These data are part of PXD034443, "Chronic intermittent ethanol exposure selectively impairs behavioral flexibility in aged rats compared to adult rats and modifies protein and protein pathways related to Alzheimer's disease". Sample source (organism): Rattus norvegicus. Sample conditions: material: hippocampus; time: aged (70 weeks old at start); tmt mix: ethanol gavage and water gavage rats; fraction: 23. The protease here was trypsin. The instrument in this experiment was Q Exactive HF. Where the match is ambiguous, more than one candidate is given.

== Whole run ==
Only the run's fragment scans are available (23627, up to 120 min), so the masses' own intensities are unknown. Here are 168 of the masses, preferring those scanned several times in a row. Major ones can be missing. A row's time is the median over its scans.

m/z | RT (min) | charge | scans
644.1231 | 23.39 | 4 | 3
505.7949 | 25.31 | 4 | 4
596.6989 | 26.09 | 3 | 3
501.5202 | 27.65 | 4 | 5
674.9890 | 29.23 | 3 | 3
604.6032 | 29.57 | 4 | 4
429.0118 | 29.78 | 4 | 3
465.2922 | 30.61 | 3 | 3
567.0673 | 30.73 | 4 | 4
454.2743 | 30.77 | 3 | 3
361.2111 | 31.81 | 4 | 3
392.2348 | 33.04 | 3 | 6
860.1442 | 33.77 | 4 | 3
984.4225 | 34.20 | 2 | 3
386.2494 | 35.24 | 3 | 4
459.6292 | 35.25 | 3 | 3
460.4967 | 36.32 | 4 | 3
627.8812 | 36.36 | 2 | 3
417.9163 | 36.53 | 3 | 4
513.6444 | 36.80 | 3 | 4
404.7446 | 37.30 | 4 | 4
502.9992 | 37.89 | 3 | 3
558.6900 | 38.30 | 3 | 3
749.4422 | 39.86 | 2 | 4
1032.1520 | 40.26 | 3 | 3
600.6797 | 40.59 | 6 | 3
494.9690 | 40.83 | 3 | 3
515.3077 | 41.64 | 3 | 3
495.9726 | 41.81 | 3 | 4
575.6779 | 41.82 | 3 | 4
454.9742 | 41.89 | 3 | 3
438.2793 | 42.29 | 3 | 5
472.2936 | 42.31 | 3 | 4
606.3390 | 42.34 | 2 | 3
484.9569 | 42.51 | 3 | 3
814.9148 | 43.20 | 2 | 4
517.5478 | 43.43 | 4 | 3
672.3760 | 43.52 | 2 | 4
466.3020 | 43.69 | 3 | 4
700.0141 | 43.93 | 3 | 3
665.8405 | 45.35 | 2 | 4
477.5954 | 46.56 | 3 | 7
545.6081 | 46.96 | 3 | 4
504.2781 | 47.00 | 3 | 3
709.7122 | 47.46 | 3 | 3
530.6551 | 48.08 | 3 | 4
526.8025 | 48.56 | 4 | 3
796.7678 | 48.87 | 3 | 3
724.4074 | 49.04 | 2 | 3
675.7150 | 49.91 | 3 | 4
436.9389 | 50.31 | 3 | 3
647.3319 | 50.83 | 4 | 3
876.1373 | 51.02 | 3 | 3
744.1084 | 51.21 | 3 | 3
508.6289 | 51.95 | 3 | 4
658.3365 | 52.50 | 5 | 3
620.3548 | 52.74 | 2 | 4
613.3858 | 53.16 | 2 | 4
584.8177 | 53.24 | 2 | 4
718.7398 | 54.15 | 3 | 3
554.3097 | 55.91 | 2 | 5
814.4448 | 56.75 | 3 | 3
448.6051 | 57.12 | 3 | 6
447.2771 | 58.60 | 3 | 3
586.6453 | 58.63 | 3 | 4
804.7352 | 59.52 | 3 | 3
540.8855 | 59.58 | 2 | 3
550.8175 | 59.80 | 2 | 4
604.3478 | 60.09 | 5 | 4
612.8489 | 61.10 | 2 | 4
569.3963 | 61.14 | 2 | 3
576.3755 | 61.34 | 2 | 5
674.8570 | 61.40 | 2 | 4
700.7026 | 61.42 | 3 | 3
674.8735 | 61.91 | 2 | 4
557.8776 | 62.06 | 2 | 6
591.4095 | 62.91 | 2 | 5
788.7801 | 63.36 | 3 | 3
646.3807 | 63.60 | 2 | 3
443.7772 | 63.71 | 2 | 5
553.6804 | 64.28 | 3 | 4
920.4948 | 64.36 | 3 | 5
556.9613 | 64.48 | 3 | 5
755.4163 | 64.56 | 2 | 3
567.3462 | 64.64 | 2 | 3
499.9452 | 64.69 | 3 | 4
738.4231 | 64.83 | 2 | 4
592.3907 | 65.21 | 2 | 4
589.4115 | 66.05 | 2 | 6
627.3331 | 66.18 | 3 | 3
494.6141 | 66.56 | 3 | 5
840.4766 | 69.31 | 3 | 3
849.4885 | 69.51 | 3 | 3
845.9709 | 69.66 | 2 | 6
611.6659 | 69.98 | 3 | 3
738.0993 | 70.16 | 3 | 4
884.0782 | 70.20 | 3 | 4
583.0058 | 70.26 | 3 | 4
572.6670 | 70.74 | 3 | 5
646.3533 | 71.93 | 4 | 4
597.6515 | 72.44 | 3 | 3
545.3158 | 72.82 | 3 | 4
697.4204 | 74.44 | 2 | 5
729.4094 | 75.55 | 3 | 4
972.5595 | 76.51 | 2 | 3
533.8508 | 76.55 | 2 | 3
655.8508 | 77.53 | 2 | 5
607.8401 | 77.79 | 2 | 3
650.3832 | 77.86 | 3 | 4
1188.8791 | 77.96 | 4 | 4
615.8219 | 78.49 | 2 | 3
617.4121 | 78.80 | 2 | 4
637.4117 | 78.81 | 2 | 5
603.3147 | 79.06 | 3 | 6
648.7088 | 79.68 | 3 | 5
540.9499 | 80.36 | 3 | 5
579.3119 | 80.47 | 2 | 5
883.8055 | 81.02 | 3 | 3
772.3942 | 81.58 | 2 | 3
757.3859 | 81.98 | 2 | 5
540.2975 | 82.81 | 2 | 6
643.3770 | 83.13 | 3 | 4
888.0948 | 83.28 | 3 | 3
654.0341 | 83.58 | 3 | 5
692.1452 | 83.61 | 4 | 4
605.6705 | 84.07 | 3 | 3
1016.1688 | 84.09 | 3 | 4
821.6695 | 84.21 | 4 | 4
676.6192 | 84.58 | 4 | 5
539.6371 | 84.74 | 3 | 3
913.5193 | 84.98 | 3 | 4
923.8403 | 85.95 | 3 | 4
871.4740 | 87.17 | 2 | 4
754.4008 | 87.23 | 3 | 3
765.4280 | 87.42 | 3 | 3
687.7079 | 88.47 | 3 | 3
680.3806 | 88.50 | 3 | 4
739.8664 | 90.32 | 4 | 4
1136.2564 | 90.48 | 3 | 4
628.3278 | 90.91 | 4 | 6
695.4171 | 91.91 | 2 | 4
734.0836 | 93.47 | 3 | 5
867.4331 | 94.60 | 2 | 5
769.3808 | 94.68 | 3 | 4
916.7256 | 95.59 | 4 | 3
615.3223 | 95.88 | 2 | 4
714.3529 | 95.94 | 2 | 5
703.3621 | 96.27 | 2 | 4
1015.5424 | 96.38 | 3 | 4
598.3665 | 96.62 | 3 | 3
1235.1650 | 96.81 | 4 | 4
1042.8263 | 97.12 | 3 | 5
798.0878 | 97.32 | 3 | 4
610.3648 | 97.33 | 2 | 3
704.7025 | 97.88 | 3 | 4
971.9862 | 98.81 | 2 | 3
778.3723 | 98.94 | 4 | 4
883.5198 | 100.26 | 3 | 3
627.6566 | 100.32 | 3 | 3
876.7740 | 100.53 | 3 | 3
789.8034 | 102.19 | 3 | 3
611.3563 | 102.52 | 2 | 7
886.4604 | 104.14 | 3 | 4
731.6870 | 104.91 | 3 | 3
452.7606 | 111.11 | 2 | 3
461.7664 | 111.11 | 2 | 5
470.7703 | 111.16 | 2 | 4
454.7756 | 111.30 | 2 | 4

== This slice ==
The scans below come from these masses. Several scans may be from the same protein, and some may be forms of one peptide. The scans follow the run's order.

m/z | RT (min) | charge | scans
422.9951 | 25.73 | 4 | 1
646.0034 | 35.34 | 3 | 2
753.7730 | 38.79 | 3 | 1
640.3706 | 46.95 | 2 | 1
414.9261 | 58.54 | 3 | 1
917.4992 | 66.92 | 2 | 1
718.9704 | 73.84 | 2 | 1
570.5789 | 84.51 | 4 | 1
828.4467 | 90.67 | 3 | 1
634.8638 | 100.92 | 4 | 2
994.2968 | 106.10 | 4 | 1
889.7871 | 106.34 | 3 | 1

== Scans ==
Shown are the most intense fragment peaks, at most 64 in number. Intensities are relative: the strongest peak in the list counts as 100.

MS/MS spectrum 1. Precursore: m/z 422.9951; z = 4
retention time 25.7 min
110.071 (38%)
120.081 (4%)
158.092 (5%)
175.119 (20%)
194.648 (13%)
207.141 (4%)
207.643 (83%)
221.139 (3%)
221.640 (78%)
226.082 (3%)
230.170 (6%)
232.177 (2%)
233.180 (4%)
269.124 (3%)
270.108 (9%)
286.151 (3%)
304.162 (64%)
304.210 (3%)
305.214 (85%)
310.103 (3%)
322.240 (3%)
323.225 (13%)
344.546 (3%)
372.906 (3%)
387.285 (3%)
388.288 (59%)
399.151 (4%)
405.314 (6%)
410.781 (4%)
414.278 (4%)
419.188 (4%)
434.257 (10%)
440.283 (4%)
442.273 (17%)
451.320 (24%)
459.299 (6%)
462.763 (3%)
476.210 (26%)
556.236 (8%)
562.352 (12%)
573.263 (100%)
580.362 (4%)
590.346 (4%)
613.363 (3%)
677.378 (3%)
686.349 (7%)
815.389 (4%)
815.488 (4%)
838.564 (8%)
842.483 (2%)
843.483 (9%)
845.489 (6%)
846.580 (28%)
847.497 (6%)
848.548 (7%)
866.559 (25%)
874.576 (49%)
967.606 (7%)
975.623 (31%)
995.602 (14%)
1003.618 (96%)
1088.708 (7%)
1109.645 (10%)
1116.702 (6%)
Suggested sequence: [+304.2071]-HK[+304.2071]ELPGDER
Confidence in the match: confident
Source protein: Microtubule-actin crosslinking factor 1 (Macf1, M9MMM9)
Peaks accounted for:
573.263	y5
1003.618	b3
305.214	cleaved tag
221.640	b1++
304.162	y2
874.576	b2
110.071	Imm-H
975.623	a3
846.580	a2
476.210	y4
175.119	y1
442.273	b1
562.352	int K[+304.2071]E
270.108	int PGD
556.236	y5-NH3
686.349	y6
1088.708	a4
1116.702	b4
158.092	y1-NH3
419.188	y3
414.278	a1
399.151	int PGDE
815.389	y7
286.151	y2-H2O
372.906	b4+++

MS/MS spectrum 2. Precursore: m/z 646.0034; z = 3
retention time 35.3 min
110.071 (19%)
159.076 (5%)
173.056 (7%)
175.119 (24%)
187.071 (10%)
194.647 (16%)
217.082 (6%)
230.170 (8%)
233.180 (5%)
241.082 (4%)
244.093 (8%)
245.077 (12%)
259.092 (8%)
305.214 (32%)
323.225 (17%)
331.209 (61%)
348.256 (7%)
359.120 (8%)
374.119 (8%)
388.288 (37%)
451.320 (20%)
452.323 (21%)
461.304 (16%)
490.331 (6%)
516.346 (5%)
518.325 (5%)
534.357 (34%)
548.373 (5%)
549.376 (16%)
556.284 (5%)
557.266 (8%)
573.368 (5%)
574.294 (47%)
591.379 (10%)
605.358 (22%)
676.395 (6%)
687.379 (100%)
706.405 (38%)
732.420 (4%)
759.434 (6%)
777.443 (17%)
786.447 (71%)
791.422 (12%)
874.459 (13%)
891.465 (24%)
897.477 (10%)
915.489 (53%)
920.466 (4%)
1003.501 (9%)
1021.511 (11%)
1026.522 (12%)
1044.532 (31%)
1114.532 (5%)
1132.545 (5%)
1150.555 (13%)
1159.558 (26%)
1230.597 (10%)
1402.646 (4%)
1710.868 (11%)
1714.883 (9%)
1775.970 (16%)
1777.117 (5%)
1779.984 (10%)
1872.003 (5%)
Suggested sequence: TK[+304.2071]GDADEEVIQDGVR
Confidence in the match: confident
Source protein: Iron-sulfur cluster assembly 1 homolog, mitochondrial (Isca1, Q80W96)
Peaks accounted for:
687.379	y6
786.447	y7
331.209	y3
915.489	y8
574.294	y5
706.405	b4
534.357	b2
305.214	cleaved tag
1044.532	y9
1159.558	y10
175.119	y1
605.358	int K[+304.2071]GD
777.443	b5
874.459	b6-H2O
1150.555	b8
1026.522	y9-H2O
245.077	int DE
1021.511	b7
897.477	y8-H2O
591.379	b3
1230.597	y11
187.071	int DA
1003.501	b7-H2O
557.266	y5-NH3
374.119	int DEE
244.093	int QD
259.092	int EE
359.120	int GDAD
173.056	int GD
676.395	int K[+304.2071]GDA
759.434	b5-H2O
490.331	int K[+304.2071]G
217.082	int DE-CO
516.346	b2-H2O
159.076	int DA-CO
1132.545	b8-H2O
556.284	y5-H2O
573.368	b3-H2O
1402.646	y13
241.082	int EE-H2O

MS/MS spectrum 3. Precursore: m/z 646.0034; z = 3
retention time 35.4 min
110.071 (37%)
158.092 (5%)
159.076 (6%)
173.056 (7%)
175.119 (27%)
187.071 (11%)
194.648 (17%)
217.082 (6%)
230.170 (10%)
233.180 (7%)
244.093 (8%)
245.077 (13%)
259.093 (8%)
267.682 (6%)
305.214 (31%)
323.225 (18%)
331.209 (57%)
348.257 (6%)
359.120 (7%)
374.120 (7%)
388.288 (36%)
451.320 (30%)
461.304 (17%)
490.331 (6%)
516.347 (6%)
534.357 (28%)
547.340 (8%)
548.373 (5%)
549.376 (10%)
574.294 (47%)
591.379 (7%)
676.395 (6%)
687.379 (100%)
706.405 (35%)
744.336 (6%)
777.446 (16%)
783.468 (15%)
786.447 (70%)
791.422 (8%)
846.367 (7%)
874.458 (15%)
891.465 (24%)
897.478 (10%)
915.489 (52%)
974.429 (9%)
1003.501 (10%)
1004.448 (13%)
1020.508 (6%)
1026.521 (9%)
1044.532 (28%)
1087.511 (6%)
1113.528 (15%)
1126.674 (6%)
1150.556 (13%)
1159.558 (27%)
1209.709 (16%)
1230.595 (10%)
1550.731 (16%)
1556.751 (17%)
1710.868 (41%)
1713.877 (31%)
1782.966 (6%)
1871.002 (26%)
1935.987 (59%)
The same precursor as scan 2 and at about the same time. The peaks in common include that scan's y3, y5, y6, y7, y8, y9, y10 and y11.
Suggested sequence: TK[+304.2071]GDADEEVIQDGVR
Confidence in the match: confident
Source protein: Iron-sulfur cluster assembly 1 homolog, mitochondrial (Isca1, Q80W96)
Peaks accounted for:
687.379	y6
786.447	y7
1935.987	prec
331.209	y3
915.489	y8
574.294	y5
706.405	b4
305.214	cleaved tag
1044.532	y9
534.357	b2
175.119	y1
1159.558	y10
777.446	b5
874.458	b6-H2O
1150.556	b8
245.077	int DE
187.071	int DA
1230.595	y11
897.478	y8-H2O
1003.501	b7-H2O
1026.521	y9-H2O
244.093	int QD
259.093	int EE
374.120	int DEE
591.379	b3
359.120	int GDAD
173.056	int GD
676.395	int K[+304.2071]GDA
159.076	int DA-CO
516.347	b2-H2O
267.682	b2++
490.331	int K[+304.2071]G
217.082	int DE-CO
158.092	y1-NH3

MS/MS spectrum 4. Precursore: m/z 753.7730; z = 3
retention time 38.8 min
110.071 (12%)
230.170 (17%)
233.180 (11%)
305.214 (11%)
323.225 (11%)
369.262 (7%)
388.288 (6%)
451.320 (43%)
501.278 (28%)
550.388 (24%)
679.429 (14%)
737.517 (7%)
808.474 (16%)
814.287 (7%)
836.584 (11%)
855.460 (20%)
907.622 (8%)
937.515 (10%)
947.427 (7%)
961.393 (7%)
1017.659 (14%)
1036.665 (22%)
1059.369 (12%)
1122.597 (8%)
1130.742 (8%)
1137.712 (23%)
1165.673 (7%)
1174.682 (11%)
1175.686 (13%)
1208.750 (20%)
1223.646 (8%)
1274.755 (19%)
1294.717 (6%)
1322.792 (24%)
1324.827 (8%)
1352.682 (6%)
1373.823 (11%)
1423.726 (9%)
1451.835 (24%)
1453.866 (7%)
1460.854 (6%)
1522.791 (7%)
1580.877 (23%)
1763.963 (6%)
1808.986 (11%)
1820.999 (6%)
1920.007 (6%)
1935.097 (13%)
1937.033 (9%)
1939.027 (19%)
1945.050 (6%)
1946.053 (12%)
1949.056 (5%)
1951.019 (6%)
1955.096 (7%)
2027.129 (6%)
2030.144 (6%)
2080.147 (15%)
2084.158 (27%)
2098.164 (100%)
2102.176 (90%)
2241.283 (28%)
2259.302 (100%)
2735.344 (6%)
Suggested sequence: [+304.2071]-K[+304.2071]VAETANEEEVK[+304.2071]
Confidence in the match: confident
Source protein: ATP-binding cassette sub-family E member 1 (Abce1, A6IYH8)
Peaks accounted for:
2259.302	prec
451.320	y1
1451.835	b8
1322.792	b7
550.388	y2
1580.877	b9
1137.712	b5
1036.665	b4
1208.750	b6
855.460	b10++
808.474	y4
679.429	y3
305.214	cleaved tag
836.584	b2
1808.986	b11
937.515	y5
1423.726	y10
1223.646	y8
907.622	b3
1122.597	y7
369.262	b1++
1522.791	y11
737.517	b1
1352.682	y9

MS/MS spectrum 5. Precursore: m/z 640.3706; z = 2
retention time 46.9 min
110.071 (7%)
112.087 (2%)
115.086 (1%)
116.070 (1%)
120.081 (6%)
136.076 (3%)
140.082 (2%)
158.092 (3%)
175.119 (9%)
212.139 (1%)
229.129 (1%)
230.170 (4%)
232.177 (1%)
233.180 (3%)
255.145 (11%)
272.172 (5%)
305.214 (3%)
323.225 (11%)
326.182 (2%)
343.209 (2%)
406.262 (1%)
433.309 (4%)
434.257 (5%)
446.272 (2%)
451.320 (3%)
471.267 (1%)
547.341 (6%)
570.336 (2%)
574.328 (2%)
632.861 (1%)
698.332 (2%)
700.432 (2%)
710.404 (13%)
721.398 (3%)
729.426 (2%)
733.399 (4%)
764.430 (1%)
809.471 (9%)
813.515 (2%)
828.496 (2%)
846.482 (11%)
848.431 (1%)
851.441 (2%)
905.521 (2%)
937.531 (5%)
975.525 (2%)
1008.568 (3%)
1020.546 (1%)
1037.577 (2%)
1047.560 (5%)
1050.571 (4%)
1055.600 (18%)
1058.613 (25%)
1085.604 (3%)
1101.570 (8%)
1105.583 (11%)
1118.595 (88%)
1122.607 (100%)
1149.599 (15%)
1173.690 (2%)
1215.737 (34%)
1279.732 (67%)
Suggested sequence: [+304.2071]-EIYVQAPR
Confidence in the match: confident
Source protein: Leucine-rich repeat LGI family, member 2 (Lgi2, B5DF14)
Peaks accounted for:
1279.732	prec
710.404	b3
255.145	y2-NH3
846.482	y7
175.119	y1
809.471	b4
547.341	b2
937.531	b5
272.172	y2
434.257	b1
733.399	y6
305.214	cleaved tag
136.076	Imm-Y
1008.568	b6
158.092	y1-NH3
326.182	y3-NH3
343.209	y3
570.336	y5
112.087	Imm-R-NH3
471.267	y4
406.262	a1

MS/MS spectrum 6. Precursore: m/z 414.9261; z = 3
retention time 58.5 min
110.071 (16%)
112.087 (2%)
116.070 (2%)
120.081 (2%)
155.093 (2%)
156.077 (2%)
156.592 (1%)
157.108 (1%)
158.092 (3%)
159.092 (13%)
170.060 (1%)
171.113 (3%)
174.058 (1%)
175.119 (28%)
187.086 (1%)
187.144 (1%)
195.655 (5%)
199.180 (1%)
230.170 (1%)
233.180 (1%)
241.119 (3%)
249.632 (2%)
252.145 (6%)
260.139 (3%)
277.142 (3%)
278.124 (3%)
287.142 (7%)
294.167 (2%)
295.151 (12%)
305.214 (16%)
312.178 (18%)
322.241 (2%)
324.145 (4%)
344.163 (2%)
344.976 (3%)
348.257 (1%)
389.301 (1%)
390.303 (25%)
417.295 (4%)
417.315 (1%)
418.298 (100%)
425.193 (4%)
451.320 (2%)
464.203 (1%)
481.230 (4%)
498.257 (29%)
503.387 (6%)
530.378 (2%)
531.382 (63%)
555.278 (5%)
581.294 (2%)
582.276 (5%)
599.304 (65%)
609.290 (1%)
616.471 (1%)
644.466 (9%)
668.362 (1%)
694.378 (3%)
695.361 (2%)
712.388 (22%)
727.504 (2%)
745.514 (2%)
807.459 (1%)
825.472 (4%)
Suggested sequence: [+304.2071]-IIITWHR
Confidence in the match: confident
Source protein: Insulin-like growth factor 1 receptor (Igf1r, P24062)
Peaks accounted for:
418.298	b1
599.304	y4
531.382	b2
498.257	y3
175.119	y1
390.303	a1
712.388	y5
312.178	y2
110.071	Imm-H
305.214	cleaved tag
159.092	Imm-W
295.151	y2-NH3
644.466	b3
503.387	a2
582.276	y4-NH3
324.145	int WH
825.472	y6
425.193	int TWH
481.230	y3-NH3
158.092	y1-NH3
241.119	y3-NH3++
694.378	y5-H2O
581.294	y4-H2O
745.514	b4
294.167	y2-H2O
695.361	y5-NH3
249.632	y3++
112.087	Imm-R-NH3
727.504	b4-H2O
616.471	a3
807.459	y6-H2O
156.592	y2++
157.108	y1-H2O

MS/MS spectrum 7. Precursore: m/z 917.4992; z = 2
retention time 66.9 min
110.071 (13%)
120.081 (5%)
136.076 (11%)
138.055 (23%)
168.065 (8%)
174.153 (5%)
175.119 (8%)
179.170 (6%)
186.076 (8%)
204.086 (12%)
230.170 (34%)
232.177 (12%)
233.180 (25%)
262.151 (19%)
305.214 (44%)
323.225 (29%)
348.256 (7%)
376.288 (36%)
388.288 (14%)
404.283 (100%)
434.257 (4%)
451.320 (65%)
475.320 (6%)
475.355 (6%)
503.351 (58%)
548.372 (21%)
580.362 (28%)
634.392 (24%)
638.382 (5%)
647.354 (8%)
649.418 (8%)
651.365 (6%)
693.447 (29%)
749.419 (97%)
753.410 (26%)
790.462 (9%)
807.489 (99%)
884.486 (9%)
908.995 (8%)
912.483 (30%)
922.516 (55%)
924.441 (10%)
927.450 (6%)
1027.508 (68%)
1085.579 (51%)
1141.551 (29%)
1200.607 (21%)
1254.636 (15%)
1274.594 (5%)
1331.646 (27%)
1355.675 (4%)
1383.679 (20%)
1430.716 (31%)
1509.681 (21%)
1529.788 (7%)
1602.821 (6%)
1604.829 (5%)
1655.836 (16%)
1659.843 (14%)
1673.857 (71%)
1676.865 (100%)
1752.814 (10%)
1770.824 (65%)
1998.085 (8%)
Suggested sequence: [+304.2071]-VVMDYN[+0.9840]NLEK[+304.2071]
Confidence in the match: confident
Source protein: Purine nucleoside phosphorylase (Pnp, P85973)
Peaks accounted for:
404.283	b1
807.489	y4
749.419	b4
1027.508	b6
451.320	y1
503.351	b2
922.516	y5
1085.579	y6
305.214	cleaved tag
376.288	a1
1430.716	y9
912.483	b5
1141.551	b7
693.447	y3
580.362	y2
1331.646	y8
634.392	b3
1200.607	y7
1383.679	b9
1254.636	b8
136.076	Imm-Y
884.486	a5
790.462	y4-NH3
475.355	a2
1355.675	a9

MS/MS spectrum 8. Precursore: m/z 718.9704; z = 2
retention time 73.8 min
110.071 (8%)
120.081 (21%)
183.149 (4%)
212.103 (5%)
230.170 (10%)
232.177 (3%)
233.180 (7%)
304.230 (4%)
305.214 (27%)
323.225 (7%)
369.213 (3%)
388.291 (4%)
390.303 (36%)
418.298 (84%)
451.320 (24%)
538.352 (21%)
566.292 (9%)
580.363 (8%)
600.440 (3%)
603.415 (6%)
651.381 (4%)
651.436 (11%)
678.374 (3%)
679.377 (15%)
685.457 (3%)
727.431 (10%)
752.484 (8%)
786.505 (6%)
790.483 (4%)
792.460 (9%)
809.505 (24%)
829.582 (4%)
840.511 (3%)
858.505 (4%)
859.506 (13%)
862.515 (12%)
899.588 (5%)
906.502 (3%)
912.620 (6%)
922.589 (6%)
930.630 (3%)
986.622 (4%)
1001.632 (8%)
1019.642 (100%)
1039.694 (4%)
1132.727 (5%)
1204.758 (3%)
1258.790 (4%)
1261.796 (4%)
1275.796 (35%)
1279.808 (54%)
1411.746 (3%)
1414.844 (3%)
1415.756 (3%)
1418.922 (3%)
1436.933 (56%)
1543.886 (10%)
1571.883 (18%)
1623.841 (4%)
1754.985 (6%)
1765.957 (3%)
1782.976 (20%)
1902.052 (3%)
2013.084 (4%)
Suggested sequence: [+304.2071]-LPLGTLSK[+304.2071]
Confidence in the match: confident
Source protein: mRNA cap guanine-N(7) methyltransferase (Rnmt, Q5U2U7)
Peaks accounted for:
1019.642	y7
418.298	b1
1436.933	prec
390.303	a1
305.214	cleaved tag
809.505	y5
451.320	y1
538.352	y2
651.436	y3
752.484	y4
1001.632	y7-H2O
786.505	b5
922.589	y6
899.588	b6
986.622	b7
685.457	b4
600.440	a3
369.213	int PLGT

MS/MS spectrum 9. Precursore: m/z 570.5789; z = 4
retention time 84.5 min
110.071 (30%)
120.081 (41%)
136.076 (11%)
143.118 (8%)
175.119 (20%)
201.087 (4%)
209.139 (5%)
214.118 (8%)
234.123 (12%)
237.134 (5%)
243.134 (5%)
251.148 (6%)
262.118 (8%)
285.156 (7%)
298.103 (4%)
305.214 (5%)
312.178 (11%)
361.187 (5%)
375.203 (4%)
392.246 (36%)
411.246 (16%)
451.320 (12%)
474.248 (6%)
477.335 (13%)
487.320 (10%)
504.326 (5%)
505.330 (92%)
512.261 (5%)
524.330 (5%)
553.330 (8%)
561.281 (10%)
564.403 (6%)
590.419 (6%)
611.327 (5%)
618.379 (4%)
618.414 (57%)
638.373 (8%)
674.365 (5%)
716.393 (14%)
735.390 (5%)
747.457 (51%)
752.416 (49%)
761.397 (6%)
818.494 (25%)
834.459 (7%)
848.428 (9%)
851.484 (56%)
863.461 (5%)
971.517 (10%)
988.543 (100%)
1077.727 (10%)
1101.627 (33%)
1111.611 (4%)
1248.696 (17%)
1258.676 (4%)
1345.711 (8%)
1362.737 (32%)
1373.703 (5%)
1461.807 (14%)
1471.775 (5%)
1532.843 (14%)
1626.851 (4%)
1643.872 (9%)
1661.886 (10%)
Suggested sequence: [+304.2071]-SLLEAVNFLHVNNIVHR
Confidence in the match: confident
Source protein: Phosphorylase b kinase gamma catalytic chain, liver/testis isoform (Phkg2, P31325)
Peaks accounted for:
988.543	y8
505.330	b2
618.414	b3
851.484	y7
747.457	b4
752.416	y6
120.081	Imm-F
392.246	b1
1101.627	y9
1362.737	y11
110.071	Imm-H
818.494	b5
175.119	y1
1248.696	y10
411.246	y3
1532.843	y13
1461.807	y12
477.335	a2
234.123	int NF-CO
312.178	y2
487.320	b2-H2O
1661.886	y14
971.517	y8-NH3
1643.872	y14-H2O
1345.711	y11-NH3
214.118	int VN
262.118	int NF
638.373	y5
285.156	int AVN
834.459	y7-NH3
251.148	int LH
590.419	a3
305.214	cleaved tag
512.261	int NFLH
209.139	int HV-CO
237.134	int HV
361.187	int VNF
524.330	y4
243.134	int LE
735.390	y6-NH3
375.203	int NFL
201.087	int EA
Likely co-fragmented peptide: [+304.2071]-FTYFSSLSPMAR (3+, m/z 570.97): y4 474.248, b2 553.330, y5 561.281, y6 674.365, b3 716.393, y7 761.397, y8 848.428, b4 863.461

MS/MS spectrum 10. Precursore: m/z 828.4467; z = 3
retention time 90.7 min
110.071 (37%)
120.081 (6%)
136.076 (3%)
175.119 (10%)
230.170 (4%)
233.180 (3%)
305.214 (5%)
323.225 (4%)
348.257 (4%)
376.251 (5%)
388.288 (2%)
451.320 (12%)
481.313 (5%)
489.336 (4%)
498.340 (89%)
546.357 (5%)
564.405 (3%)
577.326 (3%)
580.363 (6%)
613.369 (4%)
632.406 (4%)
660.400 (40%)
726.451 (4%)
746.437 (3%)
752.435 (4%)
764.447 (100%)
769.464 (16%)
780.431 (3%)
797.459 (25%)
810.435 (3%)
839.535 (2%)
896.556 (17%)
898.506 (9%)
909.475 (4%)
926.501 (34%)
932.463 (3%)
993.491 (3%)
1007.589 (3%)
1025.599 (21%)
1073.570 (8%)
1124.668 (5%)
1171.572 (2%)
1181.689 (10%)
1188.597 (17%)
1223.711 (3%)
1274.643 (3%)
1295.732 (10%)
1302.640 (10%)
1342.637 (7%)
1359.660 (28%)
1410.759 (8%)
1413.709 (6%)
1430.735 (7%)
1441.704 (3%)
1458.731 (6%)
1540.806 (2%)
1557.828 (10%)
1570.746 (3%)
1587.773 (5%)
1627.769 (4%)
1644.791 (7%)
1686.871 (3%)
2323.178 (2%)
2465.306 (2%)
Suggested sequence: [+304.2071]-ALGNHEFDNGVEGLIDPLLR
Confidence in the match: confident
Source protein: 5'-nucleotidase (Nt5e, P21588)
Peaks accounted for:
498.340	y4
660.400	b4
110.071	Imm-H
926.501	b6
1359.660	b10
797.459	b5
1025.599	y9
1188.597	b8
896.556	y8
769.464	a5
1295.732	y12
1181.689	y11
1302.640	b9
1557.828	y14
175.119	y1
898.506	a6
1410.759	y13
1073.570	b7
1430.735	a11
1342.637	b10-NH3
1644.791	b13
1458.731	b11
120.081	Imm-F
1124.668	y10
481.313	y4-NH3
1587.773	b12
546.357	b3
305.214	cleaved tag
376.251	b1
613.369	y5
489.336	b2
1627.769	b13-NH3
909.475	b6-NH3
726.451	y6
632.406	a4
348.257	a1
1007.589	y9-H2O
1686.871	y15
993.491	b16++
780.431	b5-NH3
1274.643	a9
1570.746	b12-NH3
1441.704	b11-NH3
1171.572	b8-NH3
839.535	y7
1540.806	y14-NH3

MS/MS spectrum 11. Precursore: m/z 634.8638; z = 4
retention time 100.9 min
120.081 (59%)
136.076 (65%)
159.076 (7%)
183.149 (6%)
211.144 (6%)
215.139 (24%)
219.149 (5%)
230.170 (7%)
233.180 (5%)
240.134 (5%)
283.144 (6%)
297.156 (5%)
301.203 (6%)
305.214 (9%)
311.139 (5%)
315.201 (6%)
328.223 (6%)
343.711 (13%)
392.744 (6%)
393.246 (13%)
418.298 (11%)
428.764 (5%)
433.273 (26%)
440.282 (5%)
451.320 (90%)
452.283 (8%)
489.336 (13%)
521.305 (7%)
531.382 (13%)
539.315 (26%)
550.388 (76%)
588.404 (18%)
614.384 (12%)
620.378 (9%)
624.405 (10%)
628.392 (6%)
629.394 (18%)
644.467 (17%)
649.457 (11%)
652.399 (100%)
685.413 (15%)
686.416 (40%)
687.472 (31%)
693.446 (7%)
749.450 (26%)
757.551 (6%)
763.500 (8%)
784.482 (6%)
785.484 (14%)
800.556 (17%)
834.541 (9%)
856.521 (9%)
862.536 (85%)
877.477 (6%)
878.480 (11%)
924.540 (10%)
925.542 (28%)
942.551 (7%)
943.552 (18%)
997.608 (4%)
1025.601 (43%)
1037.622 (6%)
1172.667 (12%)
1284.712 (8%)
Suggested sequence: [+304.2071]-FSLPLYFVSAADGTNVVK[+304.2071]
Confidence in the match: confident
Source protein: RAB, member of RAS oncogene family like 2 (Rabl2, A0A0G2QC52)
Peaks accounted for:
652.399	b3
451.320	y1
862.536	b5
550.388	y2
136.076	Imm-Y
120.081	Imm-F
1025.601	b6
539.315	b2
749.450	b4
1172.667	b7
649.457	y3
624.405	a3
305.214	cleaved tag
834.541	a5
452.283	b1
763.500	y4
159.076	int SA
521.305	b2-H2O
283.144	int YF-CO
183.149	int LP-CO
211.144	int LP
311.139	int YF
997.608	a6

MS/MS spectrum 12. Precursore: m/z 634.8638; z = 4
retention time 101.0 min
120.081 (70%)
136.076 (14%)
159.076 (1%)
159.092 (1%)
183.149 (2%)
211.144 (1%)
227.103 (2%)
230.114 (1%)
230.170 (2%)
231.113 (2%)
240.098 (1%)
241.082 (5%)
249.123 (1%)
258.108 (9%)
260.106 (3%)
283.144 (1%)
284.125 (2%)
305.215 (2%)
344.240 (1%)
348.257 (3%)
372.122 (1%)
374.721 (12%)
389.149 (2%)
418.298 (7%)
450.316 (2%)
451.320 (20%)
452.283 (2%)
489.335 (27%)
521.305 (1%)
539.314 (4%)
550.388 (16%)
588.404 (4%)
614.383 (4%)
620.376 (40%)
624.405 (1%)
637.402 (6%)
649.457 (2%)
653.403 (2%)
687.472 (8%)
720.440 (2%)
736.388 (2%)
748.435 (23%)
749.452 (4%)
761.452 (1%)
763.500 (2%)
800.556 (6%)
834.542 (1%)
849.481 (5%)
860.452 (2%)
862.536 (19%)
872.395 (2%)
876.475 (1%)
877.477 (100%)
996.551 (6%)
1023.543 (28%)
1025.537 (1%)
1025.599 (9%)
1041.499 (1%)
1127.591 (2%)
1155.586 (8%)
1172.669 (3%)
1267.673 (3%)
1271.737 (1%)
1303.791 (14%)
The same precursor as scan 11 and at about the same time. Shared peaks include scan 11's b4, b5, b6, b7, y1, y2, y3 and y4.
Suggested sequence: [+304.2071]-FSLPLYFVSAADGTNVVK[+304.2071]
Confidence in the match: confident
Source protein: RAB, member of RAS oncogene family like 2 (Rabl2, A0A0G2QC52)
Peaks accounted for:
120.081	Imm-F
451.320	y1
862.536	b5
550.388	y2
136.076	Imm-Y
258.108	int AAD
1025.599	b6
749.452	b4
539.314	b2
1172.669	b7
452.283	b1
649.457	y3
305.215	cleaved tag
763.500	y4
624.405	a3
834.542	a5
230.114	int SAA
521.305	b2-H2O
1271.737	b8
Likely co-fragmented peptide: [+304.2071]-ALVVLVENFYK[+304.2071] (3+, m/z 635.06): b2 489.335, b3 588.404, y2 614.383, b4 687.472, y3 761.452, b5 800.556

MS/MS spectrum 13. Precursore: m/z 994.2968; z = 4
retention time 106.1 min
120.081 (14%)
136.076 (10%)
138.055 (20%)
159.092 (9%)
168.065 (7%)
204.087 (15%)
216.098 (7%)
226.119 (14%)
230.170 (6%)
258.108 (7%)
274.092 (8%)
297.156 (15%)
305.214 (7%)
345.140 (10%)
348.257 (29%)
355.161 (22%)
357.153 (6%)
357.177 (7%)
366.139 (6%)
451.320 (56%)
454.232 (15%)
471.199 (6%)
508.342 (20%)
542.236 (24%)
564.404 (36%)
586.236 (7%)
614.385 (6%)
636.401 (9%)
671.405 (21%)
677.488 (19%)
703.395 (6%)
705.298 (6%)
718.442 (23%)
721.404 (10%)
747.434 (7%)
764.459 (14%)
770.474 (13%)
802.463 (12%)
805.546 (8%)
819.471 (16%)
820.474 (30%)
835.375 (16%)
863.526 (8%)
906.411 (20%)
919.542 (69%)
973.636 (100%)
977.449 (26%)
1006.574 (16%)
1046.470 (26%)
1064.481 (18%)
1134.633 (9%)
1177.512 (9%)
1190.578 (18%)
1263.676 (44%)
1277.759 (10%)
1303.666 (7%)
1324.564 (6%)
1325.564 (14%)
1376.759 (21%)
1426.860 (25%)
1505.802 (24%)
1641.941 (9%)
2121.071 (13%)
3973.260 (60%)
Suggested sequence: [+304.2071]-DLSTVVSQELEC[+57.0215]VDQIVISQPQEVPAQLLK[+304.2071]
Confidence in the match: confident
Source protein: Microtubule-actin crosslinking factor 1 (Macf1, M9MMM9)
Peaks accounted for:
973.636	y6
919.542	b6
451.320	y1
1263.676	b9
564.404	y2
820.474	b5
1426.860	y10
1505.802	b11
355.161	int PQE
1376.759	b10
677.488	y3
1006.574	b7
297.156	int PAQ
454.232	int PQEV
226.119	int QP
2121.071	b16
802.463	b5-H2O
721.404	b4
345.140	int SQE
1134.633	b8
1641.941	y12
805.546	y4
305.214	cleaved tag
258.108	int QE
216.098	int SQ
357.177	int DQI
703.395	b4-H2O

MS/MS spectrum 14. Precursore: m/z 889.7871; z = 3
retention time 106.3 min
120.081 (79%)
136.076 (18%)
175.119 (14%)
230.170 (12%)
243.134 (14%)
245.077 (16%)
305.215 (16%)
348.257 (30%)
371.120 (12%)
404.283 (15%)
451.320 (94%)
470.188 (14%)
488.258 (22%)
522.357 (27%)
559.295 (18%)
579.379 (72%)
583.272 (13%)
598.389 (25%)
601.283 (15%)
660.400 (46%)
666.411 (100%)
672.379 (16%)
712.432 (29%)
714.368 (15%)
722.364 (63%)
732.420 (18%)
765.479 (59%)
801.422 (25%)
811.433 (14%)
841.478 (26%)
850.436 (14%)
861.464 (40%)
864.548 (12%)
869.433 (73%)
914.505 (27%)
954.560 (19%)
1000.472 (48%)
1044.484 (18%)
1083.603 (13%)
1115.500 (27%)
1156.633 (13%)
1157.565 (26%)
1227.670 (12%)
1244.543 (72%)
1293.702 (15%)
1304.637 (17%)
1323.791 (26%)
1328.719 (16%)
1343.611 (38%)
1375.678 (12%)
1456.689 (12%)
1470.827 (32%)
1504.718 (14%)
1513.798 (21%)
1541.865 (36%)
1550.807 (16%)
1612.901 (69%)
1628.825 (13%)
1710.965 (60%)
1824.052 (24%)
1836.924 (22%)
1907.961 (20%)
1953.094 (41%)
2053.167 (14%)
Suggested sequence: [+304.2071]-SSQDFMDEVLQELENFK[+304.2071]
Confidence in the match: confident
Source protein: RAB, member of RAS oncogene family like 2 (Rabl2, A0A0G2QC52)
Peaks accounted for:
451.320	y1
120.081	Imm-F
869.433	b5
1244.543	b8
722.364	b4
1000.472	b6
1343.611	b9
712.432	y3
1115.500	b7
841.478	y4
598.389	y2
954.560	y5
305.215	cleaved tag
1083.603	y6
1456.689	b10

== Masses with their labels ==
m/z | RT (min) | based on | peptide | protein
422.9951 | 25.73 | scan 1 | [+304.2071]-HK[+304.2071]ELPGDER | Macf1
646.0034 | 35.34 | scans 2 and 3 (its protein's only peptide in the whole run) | TK[+304.2071]GDADEEVIQDGVR | Isca1 (rests on one peptide)
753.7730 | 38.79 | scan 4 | [+304.2071]-K[+304.2071]VAETANEEEVK[+304.2071] | Abce1
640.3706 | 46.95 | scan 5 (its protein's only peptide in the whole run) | [+304.2071]-EIYVQAPR | Lgi2 (rests on one peptide)
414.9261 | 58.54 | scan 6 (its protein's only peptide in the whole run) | [+304.2071]-IIITWHR | Igf1r (rests on one peptide)
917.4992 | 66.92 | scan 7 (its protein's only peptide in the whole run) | [+304.2071]-VVMDYN[+0.9840]NLEK[+304.2071] | Pnp (rests on one peptide)
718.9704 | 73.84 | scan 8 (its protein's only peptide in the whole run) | [+304.2071]-LPLGTLSK[+304.2071] | Rnmt (rests on one peptide)
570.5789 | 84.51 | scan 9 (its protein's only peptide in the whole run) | [+304.2071]-SLLEAVNFLHVNNIVHR | Phkg2 (rests on one peptide)
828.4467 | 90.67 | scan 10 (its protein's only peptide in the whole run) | [+304.2071]-ALGNHEFDNGVEGLIDPLLR | Nt5e (rests on one peptide)
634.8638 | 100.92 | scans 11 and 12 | [+304.2071]-FSLPLYFVSAADGTNVVK[+304.2071] | Rabl2
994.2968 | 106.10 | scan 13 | [+304.2071]-DLSTVVSQELEC[+57.0215]VDQIVISQPQEVPAQLLK[+304.2071] | Macf1
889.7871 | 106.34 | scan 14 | [+304.2071]-SSQDFMDEVLQELENFK[+304.2071] | Rabl2

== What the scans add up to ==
- Scans 1 and 13: 2 peptides of Microtubule-actin crosslinking factor 1 (Macf1, M9MMM9). These scans cover residues 3316-3324 and 3406-3435 of its 7491 residues.
- Scans 11, 12 and 14: 2 peptides of RAB, member of RAS oncogene family like 2 (Rabl2, A0A0G2QC52). These scans cover residues 179-196 and 211-227 of its 250 residues.